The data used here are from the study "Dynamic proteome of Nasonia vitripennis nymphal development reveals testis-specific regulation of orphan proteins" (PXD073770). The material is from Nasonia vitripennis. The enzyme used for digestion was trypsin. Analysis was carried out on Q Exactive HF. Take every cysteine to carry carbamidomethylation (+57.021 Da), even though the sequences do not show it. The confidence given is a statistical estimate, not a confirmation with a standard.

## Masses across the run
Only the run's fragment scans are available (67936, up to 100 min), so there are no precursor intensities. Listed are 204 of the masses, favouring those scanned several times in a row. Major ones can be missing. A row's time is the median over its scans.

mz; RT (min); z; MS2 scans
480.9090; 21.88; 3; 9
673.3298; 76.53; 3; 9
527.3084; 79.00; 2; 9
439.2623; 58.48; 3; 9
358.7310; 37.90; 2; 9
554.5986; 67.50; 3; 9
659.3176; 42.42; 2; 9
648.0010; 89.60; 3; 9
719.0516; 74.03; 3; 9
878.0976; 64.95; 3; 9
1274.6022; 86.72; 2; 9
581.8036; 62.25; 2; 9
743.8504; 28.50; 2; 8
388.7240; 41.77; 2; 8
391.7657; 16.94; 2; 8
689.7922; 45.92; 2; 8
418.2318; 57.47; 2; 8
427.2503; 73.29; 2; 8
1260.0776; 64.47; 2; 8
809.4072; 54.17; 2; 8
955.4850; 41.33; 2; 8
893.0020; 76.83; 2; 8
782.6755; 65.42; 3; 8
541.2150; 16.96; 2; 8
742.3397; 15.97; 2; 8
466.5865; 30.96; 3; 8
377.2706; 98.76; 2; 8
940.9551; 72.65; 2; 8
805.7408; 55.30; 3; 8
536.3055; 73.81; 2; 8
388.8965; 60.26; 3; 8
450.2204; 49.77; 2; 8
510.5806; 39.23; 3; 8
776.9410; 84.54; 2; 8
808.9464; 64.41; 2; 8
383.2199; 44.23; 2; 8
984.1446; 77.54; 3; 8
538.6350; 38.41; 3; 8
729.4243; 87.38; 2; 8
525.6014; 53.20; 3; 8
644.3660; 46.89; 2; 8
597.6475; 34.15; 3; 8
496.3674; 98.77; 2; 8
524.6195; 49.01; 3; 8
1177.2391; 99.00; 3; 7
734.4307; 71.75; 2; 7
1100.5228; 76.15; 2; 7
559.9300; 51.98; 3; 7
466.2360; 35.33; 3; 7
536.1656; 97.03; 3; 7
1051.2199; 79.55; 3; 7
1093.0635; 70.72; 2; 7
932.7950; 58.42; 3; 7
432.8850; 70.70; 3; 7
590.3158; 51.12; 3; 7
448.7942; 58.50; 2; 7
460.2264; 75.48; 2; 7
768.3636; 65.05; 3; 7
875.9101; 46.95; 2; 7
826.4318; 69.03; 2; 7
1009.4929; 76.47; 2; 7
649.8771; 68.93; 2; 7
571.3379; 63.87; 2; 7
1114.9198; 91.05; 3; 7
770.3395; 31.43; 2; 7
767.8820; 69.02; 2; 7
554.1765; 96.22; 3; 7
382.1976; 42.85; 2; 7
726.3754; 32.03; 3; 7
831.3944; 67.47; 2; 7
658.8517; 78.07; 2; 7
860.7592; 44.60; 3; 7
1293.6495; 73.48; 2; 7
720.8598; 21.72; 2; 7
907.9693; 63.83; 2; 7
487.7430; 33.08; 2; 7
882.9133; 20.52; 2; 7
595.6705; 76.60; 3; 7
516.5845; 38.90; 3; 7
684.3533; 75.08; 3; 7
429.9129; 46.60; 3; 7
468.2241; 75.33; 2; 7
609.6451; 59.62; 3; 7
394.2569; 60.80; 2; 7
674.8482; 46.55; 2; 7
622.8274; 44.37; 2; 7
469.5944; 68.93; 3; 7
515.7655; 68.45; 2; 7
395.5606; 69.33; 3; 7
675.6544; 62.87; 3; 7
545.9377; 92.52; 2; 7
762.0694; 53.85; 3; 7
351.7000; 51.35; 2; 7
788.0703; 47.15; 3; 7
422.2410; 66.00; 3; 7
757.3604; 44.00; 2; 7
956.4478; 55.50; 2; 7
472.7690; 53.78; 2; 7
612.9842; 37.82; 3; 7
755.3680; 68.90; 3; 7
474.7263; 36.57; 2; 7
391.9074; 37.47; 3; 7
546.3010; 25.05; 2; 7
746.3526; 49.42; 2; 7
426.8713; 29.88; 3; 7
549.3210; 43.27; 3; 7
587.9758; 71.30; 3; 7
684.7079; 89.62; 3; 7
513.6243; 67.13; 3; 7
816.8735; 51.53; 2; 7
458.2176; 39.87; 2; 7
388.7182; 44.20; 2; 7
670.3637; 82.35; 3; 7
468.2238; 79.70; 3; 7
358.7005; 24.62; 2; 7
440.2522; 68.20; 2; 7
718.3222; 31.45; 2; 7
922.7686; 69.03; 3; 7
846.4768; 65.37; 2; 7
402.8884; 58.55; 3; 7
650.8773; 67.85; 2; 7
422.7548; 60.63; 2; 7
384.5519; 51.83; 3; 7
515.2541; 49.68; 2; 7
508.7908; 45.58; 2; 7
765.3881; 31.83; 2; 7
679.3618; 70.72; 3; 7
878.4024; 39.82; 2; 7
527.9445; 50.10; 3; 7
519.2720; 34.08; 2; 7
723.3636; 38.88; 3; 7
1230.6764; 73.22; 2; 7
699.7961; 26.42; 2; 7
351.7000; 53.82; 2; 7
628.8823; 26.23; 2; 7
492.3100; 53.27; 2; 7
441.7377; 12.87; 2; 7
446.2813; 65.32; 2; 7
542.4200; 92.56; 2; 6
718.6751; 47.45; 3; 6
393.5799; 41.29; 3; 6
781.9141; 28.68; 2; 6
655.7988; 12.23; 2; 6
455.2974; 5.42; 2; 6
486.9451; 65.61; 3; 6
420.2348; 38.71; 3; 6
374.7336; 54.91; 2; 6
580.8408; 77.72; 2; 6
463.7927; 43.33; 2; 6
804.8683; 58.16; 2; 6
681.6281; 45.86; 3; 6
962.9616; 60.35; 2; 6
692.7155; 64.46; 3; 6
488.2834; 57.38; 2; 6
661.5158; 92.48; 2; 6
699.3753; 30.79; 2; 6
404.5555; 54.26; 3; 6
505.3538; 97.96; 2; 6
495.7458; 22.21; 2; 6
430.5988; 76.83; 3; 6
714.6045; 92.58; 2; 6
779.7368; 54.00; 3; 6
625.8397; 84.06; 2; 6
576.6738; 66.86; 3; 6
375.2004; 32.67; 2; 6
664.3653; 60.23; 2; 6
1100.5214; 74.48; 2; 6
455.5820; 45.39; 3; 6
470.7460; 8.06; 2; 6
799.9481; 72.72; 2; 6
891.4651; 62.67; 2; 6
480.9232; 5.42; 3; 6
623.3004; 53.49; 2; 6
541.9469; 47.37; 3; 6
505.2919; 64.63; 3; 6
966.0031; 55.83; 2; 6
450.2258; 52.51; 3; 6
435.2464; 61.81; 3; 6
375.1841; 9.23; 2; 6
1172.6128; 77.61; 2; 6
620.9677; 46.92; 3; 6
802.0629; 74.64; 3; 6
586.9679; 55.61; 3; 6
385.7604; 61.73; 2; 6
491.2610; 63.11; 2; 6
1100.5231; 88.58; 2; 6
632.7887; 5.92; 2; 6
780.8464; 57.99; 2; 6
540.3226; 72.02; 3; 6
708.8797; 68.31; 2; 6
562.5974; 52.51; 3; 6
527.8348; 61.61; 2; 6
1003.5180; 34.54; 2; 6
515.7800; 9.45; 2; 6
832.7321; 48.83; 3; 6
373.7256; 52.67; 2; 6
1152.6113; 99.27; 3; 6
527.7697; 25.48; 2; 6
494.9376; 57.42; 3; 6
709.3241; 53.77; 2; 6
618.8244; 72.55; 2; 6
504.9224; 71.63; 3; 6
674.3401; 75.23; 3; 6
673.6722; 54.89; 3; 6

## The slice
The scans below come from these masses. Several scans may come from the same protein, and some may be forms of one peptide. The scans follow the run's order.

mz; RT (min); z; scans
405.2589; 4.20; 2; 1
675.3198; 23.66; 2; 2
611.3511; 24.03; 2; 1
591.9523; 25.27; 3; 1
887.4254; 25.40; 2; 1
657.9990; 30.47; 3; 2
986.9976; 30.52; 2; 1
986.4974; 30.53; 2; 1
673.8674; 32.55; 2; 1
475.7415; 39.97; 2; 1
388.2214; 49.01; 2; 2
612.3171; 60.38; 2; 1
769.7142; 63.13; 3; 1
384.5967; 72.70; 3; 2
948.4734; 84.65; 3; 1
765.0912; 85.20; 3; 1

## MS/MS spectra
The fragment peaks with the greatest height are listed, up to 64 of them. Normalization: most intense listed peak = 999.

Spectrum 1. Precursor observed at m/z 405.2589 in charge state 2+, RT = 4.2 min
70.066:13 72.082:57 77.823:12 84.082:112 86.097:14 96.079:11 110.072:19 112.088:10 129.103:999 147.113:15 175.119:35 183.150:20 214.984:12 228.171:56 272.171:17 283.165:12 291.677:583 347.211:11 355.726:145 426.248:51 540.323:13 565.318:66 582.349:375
Rank 1: VKPGRPR (low)
Fragment assignments: 175.119: y1+ | 272.171: y2+ | 582.349: y5+ | 291.677: y5++ | 355.726: y6++ | 228.171: b2+ | 565.318: y5-NH3+ | 283.165: y5-NH3++ | 347.211: y6-NH3++ | 70.066: P immonium | 72.082: V immonium | 84.082: K-NH3 immonium | 112.088: R-NH3 immonium

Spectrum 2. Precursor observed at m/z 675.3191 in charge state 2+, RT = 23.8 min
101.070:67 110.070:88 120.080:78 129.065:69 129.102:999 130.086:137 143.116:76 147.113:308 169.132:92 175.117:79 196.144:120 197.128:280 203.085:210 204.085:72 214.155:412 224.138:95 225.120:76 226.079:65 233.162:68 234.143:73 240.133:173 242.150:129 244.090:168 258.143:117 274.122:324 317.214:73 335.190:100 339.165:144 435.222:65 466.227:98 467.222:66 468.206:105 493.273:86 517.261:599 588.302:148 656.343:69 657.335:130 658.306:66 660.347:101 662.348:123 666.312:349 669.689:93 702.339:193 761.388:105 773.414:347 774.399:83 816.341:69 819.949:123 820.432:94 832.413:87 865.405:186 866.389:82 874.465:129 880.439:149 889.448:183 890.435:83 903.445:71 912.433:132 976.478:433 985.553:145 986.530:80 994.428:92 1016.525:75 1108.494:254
Rank 1: QINEYNAPGSEK (very high)
Fragment assignments: 147.113: y1+ | 517.261: y5+ | 588.302: y6+ | 702.339: y7+ | 865.405: y8+ | 1108.494: y10+ | 242.150: b2+ | 129.102: y1-H2O+ | 130.086: y1-NH3+ | 258.143: y2-H2O+ | 224.138: b2-H2O+ | 225.120: b2-NH3+ | 339.165: b3-NH3+ | 467.222: b4-H2O+ | 468.206: b4-NH3+ | 816.341: b7-NH3+ | 912.433: b8-H2O+ | 101.070: a1+ | 214.155: a2+ | 666.312: precursor-H2O++

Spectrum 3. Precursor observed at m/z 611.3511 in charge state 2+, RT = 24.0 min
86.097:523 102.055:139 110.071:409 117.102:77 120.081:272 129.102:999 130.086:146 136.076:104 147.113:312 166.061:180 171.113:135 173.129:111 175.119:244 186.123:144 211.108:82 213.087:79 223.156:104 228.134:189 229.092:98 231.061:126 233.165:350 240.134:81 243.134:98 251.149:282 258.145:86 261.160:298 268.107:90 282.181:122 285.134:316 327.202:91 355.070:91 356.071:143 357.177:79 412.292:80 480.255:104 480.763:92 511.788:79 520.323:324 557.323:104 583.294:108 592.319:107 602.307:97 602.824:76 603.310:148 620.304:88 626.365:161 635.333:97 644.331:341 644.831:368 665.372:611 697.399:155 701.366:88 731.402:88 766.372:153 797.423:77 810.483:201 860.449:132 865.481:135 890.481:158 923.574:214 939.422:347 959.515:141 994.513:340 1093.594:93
Rank 1: KVESLPAPQPR (very high)
Fragment assignments: 175.119: y1+ | 665.372: y6+ | 865.481: y8+ | 994.513: y9+ | 1093.594: y10+ | 557.323: b5+ | 480.255: y4-NH3+ | 602.824: precursor-NH3++ | 86.097: L/I immonium | 102.055: E immonium

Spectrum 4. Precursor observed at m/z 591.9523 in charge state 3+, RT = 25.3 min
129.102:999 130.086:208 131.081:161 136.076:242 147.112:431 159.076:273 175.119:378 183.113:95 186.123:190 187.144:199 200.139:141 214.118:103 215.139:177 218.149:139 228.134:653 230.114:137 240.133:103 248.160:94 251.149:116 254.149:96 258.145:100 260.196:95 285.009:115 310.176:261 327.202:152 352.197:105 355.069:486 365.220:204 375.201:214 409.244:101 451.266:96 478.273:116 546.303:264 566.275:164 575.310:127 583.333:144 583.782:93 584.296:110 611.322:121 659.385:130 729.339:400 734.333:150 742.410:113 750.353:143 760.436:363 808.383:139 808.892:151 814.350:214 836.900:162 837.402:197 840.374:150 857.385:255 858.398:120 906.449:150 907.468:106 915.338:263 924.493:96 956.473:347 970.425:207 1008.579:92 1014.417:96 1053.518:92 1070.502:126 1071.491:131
Rank 1: TGSTDHSDNVTIHVYK (very high)
Fragment assignments: 147.112: y1+ | 310.176: y2+ | 409.244: y3+ | 546.303: y4+ | 659.385: y5+ | 760.436: y6+ | 808.383: y14++ | 836.900: y15++ | 159.076: b2+ | 915.338: b9+ | 1014.417: b10+ | 129.102: y1-H2O+ | 130.086: y1-NH3+ | 478.273: y8-H2O++ | 131.081: a2+ | 352.197: internal TIH | 451.266: internal VTIH | 136.076: Y immonium | 808.892: y14++ isotope | 837.402: y15++ isotope

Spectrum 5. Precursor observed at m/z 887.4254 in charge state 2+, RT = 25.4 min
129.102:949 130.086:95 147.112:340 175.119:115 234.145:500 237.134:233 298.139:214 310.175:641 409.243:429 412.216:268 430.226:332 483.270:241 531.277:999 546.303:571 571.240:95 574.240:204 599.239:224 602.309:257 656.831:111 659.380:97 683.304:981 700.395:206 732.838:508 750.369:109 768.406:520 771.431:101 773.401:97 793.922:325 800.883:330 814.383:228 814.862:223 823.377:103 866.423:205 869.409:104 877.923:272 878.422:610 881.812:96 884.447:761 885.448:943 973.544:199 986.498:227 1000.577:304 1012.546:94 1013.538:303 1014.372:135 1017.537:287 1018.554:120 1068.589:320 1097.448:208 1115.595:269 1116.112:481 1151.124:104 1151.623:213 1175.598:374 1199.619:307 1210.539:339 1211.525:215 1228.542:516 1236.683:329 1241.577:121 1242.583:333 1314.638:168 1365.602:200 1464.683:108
The same neutral mass as scan 4, in a different charge state and at about the same time. Recurring here: that scan's y1+, y2+, y3+, y4+ and y5+.
Rank 1: TGSTDHSDNVTIHVYK (very high)
Fragment assignments: 147.112: y1+ | 310.175: y2+ | 409.243: y3+ | 546.303: y4+ | 659.380: y5+ | 973.544: y8+ | 1175.598: y10+ | 656.831: y11++ | 599.239: b6+ | 1228.542: b12+ | 1365.602: b13+ | 683.304: b13++ | 1464.683: b14+ | 732.838: b14++ | 129.102: y1-H2O+ | 130.086: y1-NH3+ | 1097.448: b11-H2O+ | 1210.539: b12-H2O+ | 1211.525: b12-NH3+ | 878.422: precursor-H2O++
Probable co-eluting peptide: ATTGQDWKPNAAPAESK/2 at m/z 886.44, with 234.145: y2+ | 531.277: y5+ | 602.309: y6+ | 884.447: y9+ | 1012.546: y10+

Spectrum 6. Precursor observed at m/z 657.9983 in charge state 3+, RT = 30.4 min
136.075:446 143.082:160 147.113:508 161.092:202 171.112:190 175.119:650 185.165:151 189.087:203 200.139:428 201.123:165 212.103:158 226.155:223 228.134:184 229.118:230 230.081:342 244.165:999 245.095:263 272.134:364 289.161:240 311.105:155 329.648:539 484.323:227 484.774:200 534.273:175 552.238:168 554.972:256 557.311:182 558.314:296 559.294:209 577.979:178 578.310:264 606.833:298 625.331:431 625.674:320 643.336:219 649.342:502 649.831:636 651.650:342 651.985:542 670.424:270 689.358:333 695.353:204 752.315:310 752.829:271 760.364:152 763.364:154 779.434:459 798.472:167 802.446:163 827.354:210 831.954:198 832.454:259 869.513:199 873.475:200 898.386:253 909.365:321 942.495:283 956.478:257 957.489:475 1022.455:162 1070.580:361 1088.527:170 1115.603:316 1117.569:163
Rank 1: RRDDDEGSATAQSVPLVR (high)
Fragment assignments: 175.119: y1+ | 484.323: y4+ | 670.424: y6+ | 869.513: y8+ | 272.134: b4++ | 329.648: b5++ | 552.238: b10++ | 649.342: y13-NH3++

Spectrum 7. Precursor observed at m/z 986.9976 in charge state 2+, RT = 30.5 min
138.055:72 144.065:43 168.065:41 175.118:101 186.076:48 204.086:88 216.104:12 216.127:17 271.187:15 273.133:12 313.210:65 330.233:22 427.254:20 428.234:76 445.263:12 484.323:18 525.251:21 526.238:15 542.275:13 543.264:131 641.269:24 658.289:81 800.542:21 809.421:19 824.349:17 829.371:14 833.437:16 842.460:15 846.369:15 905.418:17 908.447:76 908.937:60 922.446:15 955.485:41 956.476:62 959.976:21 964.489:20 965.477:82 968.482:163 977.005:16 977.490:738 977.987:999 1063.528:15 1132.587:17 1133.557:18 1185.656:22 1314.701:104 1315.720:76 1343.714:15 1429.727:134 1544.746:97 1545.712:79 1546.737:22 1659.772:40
Rank 1: RRDDDEGSATAQSVPLVR selected as M+1 (high)
Fragment assignments: 175.118: y1+ | 484.323: y4+ | 1185.656: y12+ | 1314.701: y13+ | 1429.727: y14+ | 1544.746: y15+ | 1659.772: y16+ | 908.447: y17++ | 313.210: b2+ | 428.234: b3+ | 543.264: b4+ | 658.289: b5+ | 525.251: b4-H2O+ | 526.238: b4-NH3+ | 641.269: b5-NH3+ | 977.490: precursor-H2O++ | 977.987: precursor-NH3++

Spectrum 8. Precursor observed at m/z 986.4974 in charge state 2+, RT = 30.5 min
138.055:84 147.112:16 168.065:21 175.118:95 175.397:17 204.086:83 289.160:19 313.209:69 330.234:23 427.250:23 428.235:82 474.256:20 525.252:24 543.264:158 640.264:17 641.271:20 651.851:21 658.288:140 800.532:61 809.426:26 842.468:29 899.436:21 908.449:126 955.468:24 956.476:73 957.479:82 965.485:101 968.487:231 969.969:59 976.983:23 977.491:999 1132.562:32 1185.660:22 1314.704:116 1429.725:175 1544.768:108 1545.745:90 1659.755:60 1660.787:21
Rank 1: RRDDDEGSATAQSVPLVR (high)
Fragment assignments: 175.118: y1+ | 1185.660: y12+ | 1314.704: y13+ | 1429.725: y14+ | 1544.768: y15+ | 1659.755: y16+ | 908.449: y17++ | 313.209: b2+ | 428.235: b3+ | 543.264: b4+ | 658.288: b5+ | 899.436: b17++ | 525.252: b4-H2O+ | 641.271: b5-NH3+ | 977.491: precursor-H2O++

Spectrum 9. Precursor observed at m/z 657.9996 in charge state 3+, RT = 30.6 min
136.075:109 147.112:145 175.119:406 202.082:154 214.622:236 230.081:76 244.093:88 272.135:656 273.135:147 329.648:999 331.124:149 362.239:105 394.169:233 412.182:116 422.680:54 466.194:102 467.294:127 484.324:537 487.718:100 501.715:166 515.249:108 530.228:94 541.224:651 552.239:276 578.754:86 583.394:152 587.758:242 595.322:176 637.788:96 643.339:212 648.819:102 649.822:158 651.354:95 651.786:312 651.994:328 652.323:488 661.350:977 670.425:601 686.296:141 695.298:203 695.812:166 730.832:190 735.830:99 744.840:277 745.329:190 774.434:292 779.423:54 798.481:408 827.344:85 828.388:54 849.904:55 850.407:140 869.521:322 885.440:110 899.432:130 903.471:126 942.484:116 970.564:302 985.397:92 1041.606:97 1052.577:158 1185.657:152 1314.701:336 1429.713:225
The same neutral mass as scan 8, at another charge and at about the same time. Shared peaks include scan 8's b17++, y1+, y12+, y13+ and y14+.
Rank 1: RRDDDEGSATAQSVPLVR (very high)
Fragment assignments: 175.119: y1+ | 484.324: y4+ | 583.394: y5+ | 670.425: y6+ | 798.481: y7+ | 869.521: y8+ | 970.564: y9+ | 1041.606: y10+ | 1185.657: y12+ | 1314.701: y13+ | 1429.713: y14+ | 214.622: b3++ | 272.135: b4++ | 329.648: b5++ | 394.169: b6++ | 422.680: b7++ | 466.194: b8++ | 501.715: b9++ | 552.239: b10++ | 587.758: b11++ | 651.786: b12++ | 695.298: b13++ | 744.840: b14++ | 849.904: b16++ | 899.432: b17++ | 467.294: y4-NH3+ | 985.397: b9-NH3+ | 578.754: b11-H2O++ | 686.296: b13-H2O++ | 735.830: b14-H2O++ | 651.994: precursor-H2O+++ | 652.323: precursor-NH3+++

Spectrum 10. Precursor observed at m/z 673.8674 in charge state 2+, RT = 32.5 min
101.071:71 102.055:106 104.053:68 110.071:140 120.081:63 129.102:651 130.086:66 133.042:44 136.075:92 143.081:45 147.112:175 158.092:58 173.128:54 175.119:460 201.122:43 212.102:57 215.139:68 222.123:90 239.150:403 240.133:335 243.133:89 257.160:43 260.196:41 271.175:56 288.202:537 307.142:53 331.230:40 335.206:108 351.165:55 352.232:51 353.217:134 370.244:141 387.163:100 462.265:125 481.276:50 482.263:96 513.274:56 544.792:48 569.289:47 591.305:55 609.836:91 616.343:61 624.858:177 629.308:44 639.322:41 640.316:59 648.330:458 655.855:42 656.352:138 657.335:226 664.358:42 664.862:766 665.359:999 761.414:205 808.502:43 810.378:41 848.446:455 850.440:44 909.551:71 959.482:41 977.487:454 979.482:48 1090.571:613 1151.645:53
Rank 1: QKLESLGESSLR (very high)
Fragment assignments: 175.119: y1+ | 288.202: y2+ | 462.265: y4+ | 591.305: y5+ | 648.330: y6+ | 761.414: y7+ | 848.446: y8+ | 977.487: y9+ | 1090.571: y10+ | 609.836: y11++ | 257.160: b2+ | 370.244: b3+ | 158.092: y1-NH3+ | 271.175: y2-NH3+ | 959.482: y9-H2O+ | 239.150: b2-H2O+ | 240.133: b2-NH3+ | 352.232: b3-H2O+ | 353.217: b3-NH3+ | 481.276: b4-H2O+ | 482.263: b4-NH3+ | 569.289: b5-NH3+ | 101.071: a1+ | 664.862: precursor-H2O++ | 665.359: precursor-NH3++ | 173.128: internal SL-CO | 201.122: internal SL | 215.139: internal LE-CO | 243.133: internal LE | 102.055: E immonium

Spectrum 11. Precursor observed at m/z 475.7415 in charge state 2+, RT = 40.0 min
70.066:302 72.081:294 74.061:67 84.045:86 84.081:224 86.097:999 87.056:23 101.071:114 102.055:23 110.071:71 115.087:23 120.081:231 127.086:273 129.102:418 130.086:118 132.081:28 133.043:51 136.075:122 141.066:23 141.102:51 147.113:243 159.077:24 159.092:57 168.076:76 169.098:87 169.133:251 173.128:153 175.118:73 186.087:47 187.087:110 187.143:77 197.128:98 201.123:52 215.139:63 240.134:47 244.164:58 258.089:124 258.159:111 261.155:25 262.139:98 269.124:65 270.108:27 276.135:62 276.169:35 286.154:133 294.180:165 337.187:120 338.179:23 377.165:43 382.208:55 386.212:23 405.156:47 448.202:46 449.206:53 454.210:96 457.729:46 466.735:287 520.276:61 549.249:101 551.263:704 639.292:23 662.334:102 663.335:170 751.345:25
Rank 1: QGTLPCFK (very high)
Fragment assignments: 147.113: y1+ | 294.180: y2+ | 454.210: y3+ | 551.263: y4+ | 276.135: y4++ | 186.087: b2+ | 129.102: y1-H2O+ | 130.086: y1-NH3+ | 276.169: y2-H2O+ | 168.076: b2-H2O+ | 269.124: b3-H2O+ | 270.108: b3-NH3+ | 382.208: b4-H2O+ | 639.292: b6-H2O+ | 101.071: a1+ | 466.735: precursor-H2O++ | 141.066: internal GT-H2O | 159.077: internal GT | 187.143: internal TL-CO | 197.128: internal TL-H2O | 215.139: internal TL | 258.089: internal PC | 405.156: internal PCF | 70.066: P immonium | 74.061: T immonium | 84.045: Q-NH3 immonium | 84.081: K-NH3 immonium | 86.097: L/I immonium | 120.081: F immonium | 133.043: C(cam) immonium

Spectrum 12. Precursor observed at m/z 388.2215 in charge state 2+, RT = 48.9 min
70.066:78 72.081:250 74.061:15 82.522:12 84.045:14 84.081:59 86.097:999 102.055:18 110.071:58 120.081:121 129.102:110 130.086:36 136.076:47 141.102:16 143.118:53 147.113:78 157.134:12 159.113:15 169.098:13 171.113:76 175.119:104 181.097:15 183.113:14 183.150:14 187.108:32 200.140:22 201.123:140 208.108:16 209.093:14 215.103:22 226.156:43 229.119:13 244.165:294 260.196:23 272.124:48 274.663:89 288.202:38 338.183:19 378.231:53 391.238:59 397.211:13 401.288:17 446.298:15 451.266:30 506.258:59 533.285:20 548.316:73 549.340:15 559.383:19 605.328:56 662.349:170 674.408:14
Rank 1: LGVDFPK (very high)
Fragment assignments: 147.113: y1+ | 244.165: y2+ | 391.238: y3+ | 506.258: y4+ | 605.328: y5+ | 662.349: y6+ | 171.113: b2+ | 129.102: y1-H2O+ | 130.086: y1-NH3+ | 226.156: y2-H2O+ | 143.118: a2+ | 187.108: internal VD-CO | 215.103: internal VD | 272.124: internal GVD | 70.066: P immonium | 72.081: V immonium | 84.081: K-NH3 immonium | 86.097: L/I immonium | 120.081: F immonium

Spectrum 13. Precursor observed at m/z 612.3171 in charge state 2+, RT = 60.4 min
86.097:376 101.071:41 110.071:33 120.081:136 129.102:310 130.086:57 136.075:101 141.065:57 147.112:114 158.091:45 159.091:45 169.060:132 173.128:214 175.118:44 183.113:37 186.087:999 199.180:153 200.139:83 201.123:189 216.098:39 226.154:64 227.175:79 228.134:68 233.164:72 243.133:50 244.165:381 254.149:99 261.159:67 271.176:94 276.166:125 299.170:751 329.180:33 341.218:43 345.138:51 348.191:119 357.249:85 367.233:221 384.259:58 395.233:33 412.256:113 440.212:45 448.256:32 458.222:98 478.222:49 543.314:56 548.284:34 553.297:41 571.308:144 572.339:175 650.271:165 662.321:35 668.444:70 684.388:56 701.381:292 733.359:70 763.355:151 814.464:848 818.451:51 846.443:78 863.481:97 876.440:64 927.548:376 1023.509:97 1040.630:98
Rank 1: TVFLIGDSDTR (very high)
Fragment assignments: 175.118: y1+ | 276.166: y2+ | 478.222: y4+ | 650.271: y6+ | 763.355: y7+ | 876.440: y8+ | 1023.509: y9+ | 201.123: b2+ | 348.191: b3+ | 158.091: y1-NH3+ | 183.113: b2-H2O+ | 173.128: a2+ | 86.097: L/I immonium | 120.081: F immonium

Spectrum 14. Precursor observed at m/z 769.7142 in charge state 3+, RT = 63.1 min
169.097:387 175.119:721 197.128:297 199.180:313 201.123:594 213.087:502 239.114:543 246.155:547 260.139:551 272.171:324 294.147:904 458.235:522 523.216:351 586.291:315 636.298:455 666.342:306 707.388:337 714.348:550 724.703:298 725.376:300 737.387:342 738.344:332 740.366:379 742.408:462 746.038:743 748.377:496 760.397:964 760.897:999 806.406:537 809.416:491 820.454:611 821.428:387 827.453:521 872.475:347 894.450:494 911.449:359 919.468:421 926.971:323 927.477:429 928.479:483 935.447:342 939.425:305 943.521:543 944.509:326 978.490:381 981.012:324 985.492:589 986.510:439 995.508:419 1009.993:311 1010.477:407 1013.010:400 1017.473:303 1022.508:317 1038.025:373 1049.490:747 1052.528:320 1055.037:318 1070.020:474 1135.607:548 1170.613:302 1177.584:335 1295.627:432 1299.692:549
Rank 1: APDGNGGLYTALKNEGIINDM[Oxidation]K (high)
Fragment assignments: 294.147: y2+ | 523.216: y4+ | 636.298: y5+ | 806.406: y7+ | 935.447: y8+ | 1049.490: y9+ | 1177.584: y10+ | 926.971: y17++ | 1070.020: y20++ | 746.038: y21+++ | 169.097: b2+ | 742.408: y7-CH4SO+ | 985.492: y9-CH4SO+ | 1038.025: y20-CH4SO++ | 748.377: precursor-CH4SO+++ | 927.477: y17++ isotope
Probable co-eluting peptide: HTLQNLLSVENQTLQQPDAR/3 at m/z 769.06, with 175.119: y1+ | 239.114: b2+ | 246.155: y2+ | 458.235: y4+ | 586.291: y5+ | 714.348: y6+ | 928.479: y8+ | 1135.607: b10+

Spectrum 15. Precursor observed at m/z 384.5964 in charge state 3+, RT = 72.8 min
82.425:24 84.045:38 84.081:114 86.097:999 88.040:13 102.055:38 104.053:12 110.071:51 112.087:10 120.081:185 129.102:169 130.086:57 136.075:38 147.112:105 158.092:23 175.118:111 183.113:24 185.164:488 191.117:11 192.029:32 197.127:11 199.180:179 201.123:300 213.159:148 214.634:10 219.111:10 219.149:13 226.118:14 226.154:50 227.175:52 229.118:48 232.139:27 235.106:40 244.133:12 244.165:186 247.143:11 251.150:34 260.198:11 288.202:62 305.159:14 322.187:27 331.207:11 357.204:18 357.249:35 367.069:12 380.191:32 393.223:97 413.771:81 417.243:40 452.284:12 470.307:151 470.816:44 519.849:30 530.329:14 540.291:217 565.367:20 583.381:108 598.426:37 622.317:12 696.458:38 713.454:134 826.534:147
Rank 1: LVILDKLLPK (very high)
Fragment assignments: 147.112: y1+ | 244.165: y2+ | 357.249: y3+ | 598.426: y5+ | 713.454: y6+ | 826.534: y7+ | 413.771: y7++ | 519.849: y9++ | 213.159: b2+ | 129.102: y1-H2O+ | 130.086: y1-NH3+ | 226.154: y2-H2O+ | 185.164: a2+ | 199.180: internal IL-CO | 201.123: internal LD-CO | 227.175: internal IL | 229.118: internal LD | 84.081: K-NH3 immonium | 86.097: L/I immonium | 88.040: D immonium

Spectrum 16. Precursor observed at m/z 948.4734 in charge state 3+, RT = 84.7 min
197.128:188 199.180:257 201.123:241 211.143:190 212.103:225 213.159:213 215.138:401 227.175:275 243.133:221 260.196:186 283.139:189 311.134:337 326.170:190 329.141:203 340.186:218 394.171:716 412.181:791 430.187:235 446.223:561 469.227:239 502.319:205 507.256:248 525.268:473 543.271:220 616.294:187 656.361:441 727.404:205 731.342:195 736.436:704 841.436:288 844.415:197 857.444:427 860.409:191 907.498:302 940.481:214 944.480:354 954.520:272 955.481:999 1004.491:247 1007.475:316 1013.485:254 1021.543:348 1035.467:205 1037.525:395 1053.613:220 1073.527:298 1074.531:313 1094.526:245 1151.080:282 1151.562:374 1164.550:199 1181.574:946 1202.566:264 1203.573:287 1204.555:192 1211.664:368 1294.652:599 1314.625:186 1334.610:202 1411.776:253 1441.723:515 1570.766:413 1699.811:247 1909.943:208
Rank 1: EAQTILYDPLEEFICNGNPHEILK (very high)
Fragment assignments: 260.196: y2+ | 502.319: y4+ | 736.436: y6+ | 907.498: y8+ | 1021.543: y9+ | 1181.574: y10+ | 1294.652: y11+ | 1441.723: y12+ | 1570.766: y13+ | 1699.811: y14+ | 1909.943: y16+ | 955.481: y16++ | 1094.526: y18++ | 1151.080: y19++ | 329.141: b3+ | 430.187: b4+ | 543.271: b5+ | 656.361: b6+ | 1164.550: y10-NH3+ | 1004.491: y17-NH3++ | 311.134: b3-H2O+ | 412.181: b4-H2O+ | 525.268: b5-H2O+ | 1013.485: b9-H2O+ | 197.128: internal TI-H2O | 199.180: internal IL-CO | 211.143: internal PL | 212.103: internal NP | 215.138: internal TI | 227.175: internal IL | 243.133: internal LE | 326.170: internal DPL | 340.186: internal PLE | 469.227: internal PLEE | 616.294: internal PLEEF

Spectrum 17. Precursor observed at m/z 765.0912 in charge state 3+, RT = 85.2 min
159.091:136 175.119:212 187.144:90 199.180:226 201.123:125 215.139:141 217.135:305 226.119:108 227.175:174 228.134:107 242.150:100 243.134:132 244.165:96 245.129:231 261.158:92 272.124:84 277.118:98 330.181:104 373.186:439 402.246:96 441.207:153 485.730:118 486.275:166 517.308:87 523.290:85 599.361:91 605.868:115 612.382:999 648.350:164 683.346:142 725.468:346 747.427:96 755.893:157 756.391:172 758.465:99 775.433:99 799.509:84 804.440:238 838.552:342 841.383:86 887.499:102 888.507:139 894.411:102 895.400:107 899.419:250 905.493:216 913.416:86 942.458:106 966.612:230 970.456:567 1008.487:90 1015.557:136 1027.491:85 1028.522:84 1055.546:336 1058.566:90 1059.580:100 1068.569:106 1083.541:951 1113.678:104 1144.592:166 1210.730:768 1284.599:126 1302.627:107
Rank 1: unidentified

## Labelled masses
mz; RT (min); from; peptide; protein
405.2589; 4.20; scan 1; VKPGRPR (uncertain); Chromatin-remodeling complex ATPase chain Iswi (A0A7M7T655), if the peptide is right
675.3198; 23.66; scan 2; QINEYNAPGSEK; Chromatin-remodeling complex ATPase chain Iswi (A0A7M7T655)
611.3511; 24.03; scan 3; KVESLPAPQPR; Chromatin-remodeling complex ATPase chain Iswi (A0A7M7T655)
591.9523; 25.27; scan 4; TGSTDHSDNVTIHVYK; Uncharacterized protein (A0A7M7LUP5)
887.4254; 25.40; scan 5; TGSTDHSDNVTIHVYK; Uncharacterized protein (A0A7M7LUP5)
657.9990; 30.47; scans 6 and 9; RRDDDEGSATAQSVPLVR; Uncharacterized protein (A0A7M7LUP5)
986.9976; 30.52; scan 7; RRDDDEGSATAQSVPLVR selected as M+1; Uncharacterized protein (A0A7M7LUP5)
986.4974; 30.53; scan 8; RRDDDEGSATAQSVPLVR; Uncharacterized protein (A0A7M7LUP5)
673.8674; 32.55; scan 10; QKLESLGESSLR; Chromatin-remodeling complex ATPase chain Iswi (A0A7M7T655)
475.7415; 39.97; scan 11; QGTLPCFK; UDP-N-acetylglucosamine diphosphorylase (A0A7M7G7M0)
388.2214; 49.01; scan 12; LGVDFPK; UDP-N-acetylglucosamine diphosphorylase (A0A7M7G7M0)
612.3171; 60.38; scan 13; TVFLIGDSDTR; Chromatin-remodeling complex ATPase chain Iswi (A0A7M7T655)
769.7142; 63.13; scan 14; APDGNGGLYTALKNEGIINDM[Oxidation]K; UDP-N-acetylglucosamine diphosphorylase (A0A7M7G7M0)
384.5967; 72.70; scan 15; LVILDKLLPK; Chromatin-remodeling complex ATPase chain Iswi (A0A7M7T655)
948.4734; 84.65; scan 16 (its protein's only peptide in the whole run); EAQTILYDPLEEFICNGNPHEILK; E3 ubiquitin-protein ligase (A0A7M7LRT0) (rests on one peptide)
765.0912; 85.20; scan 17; unknown; -

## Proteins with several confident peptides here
- Scans 2, 3, 10, 13 and 15: 5 peptides of Chromatin-remodeling complex ATPase chain Iswi (A0A7M7T655). These scans cover residues 223-233, 451-460, 507-518, 656-667 and 1009-1019 of its 1023 residues. Scan 1 may belong here too.
- Scans 4, 5, 6, 7, 8 and 9: 2 peptides of Uncharacterized protein (A0A7M7LUP5). These scans cover residues 16-49 of its 616 residues.
- Scans 11, 12 and 14: 3 peptides of UDP-N-acetylglucosamine diphosphorylase (100118725, A0A7M7G7M0). These scans cover residues 115-121, 195-202 and 218-239 of its 475 residues.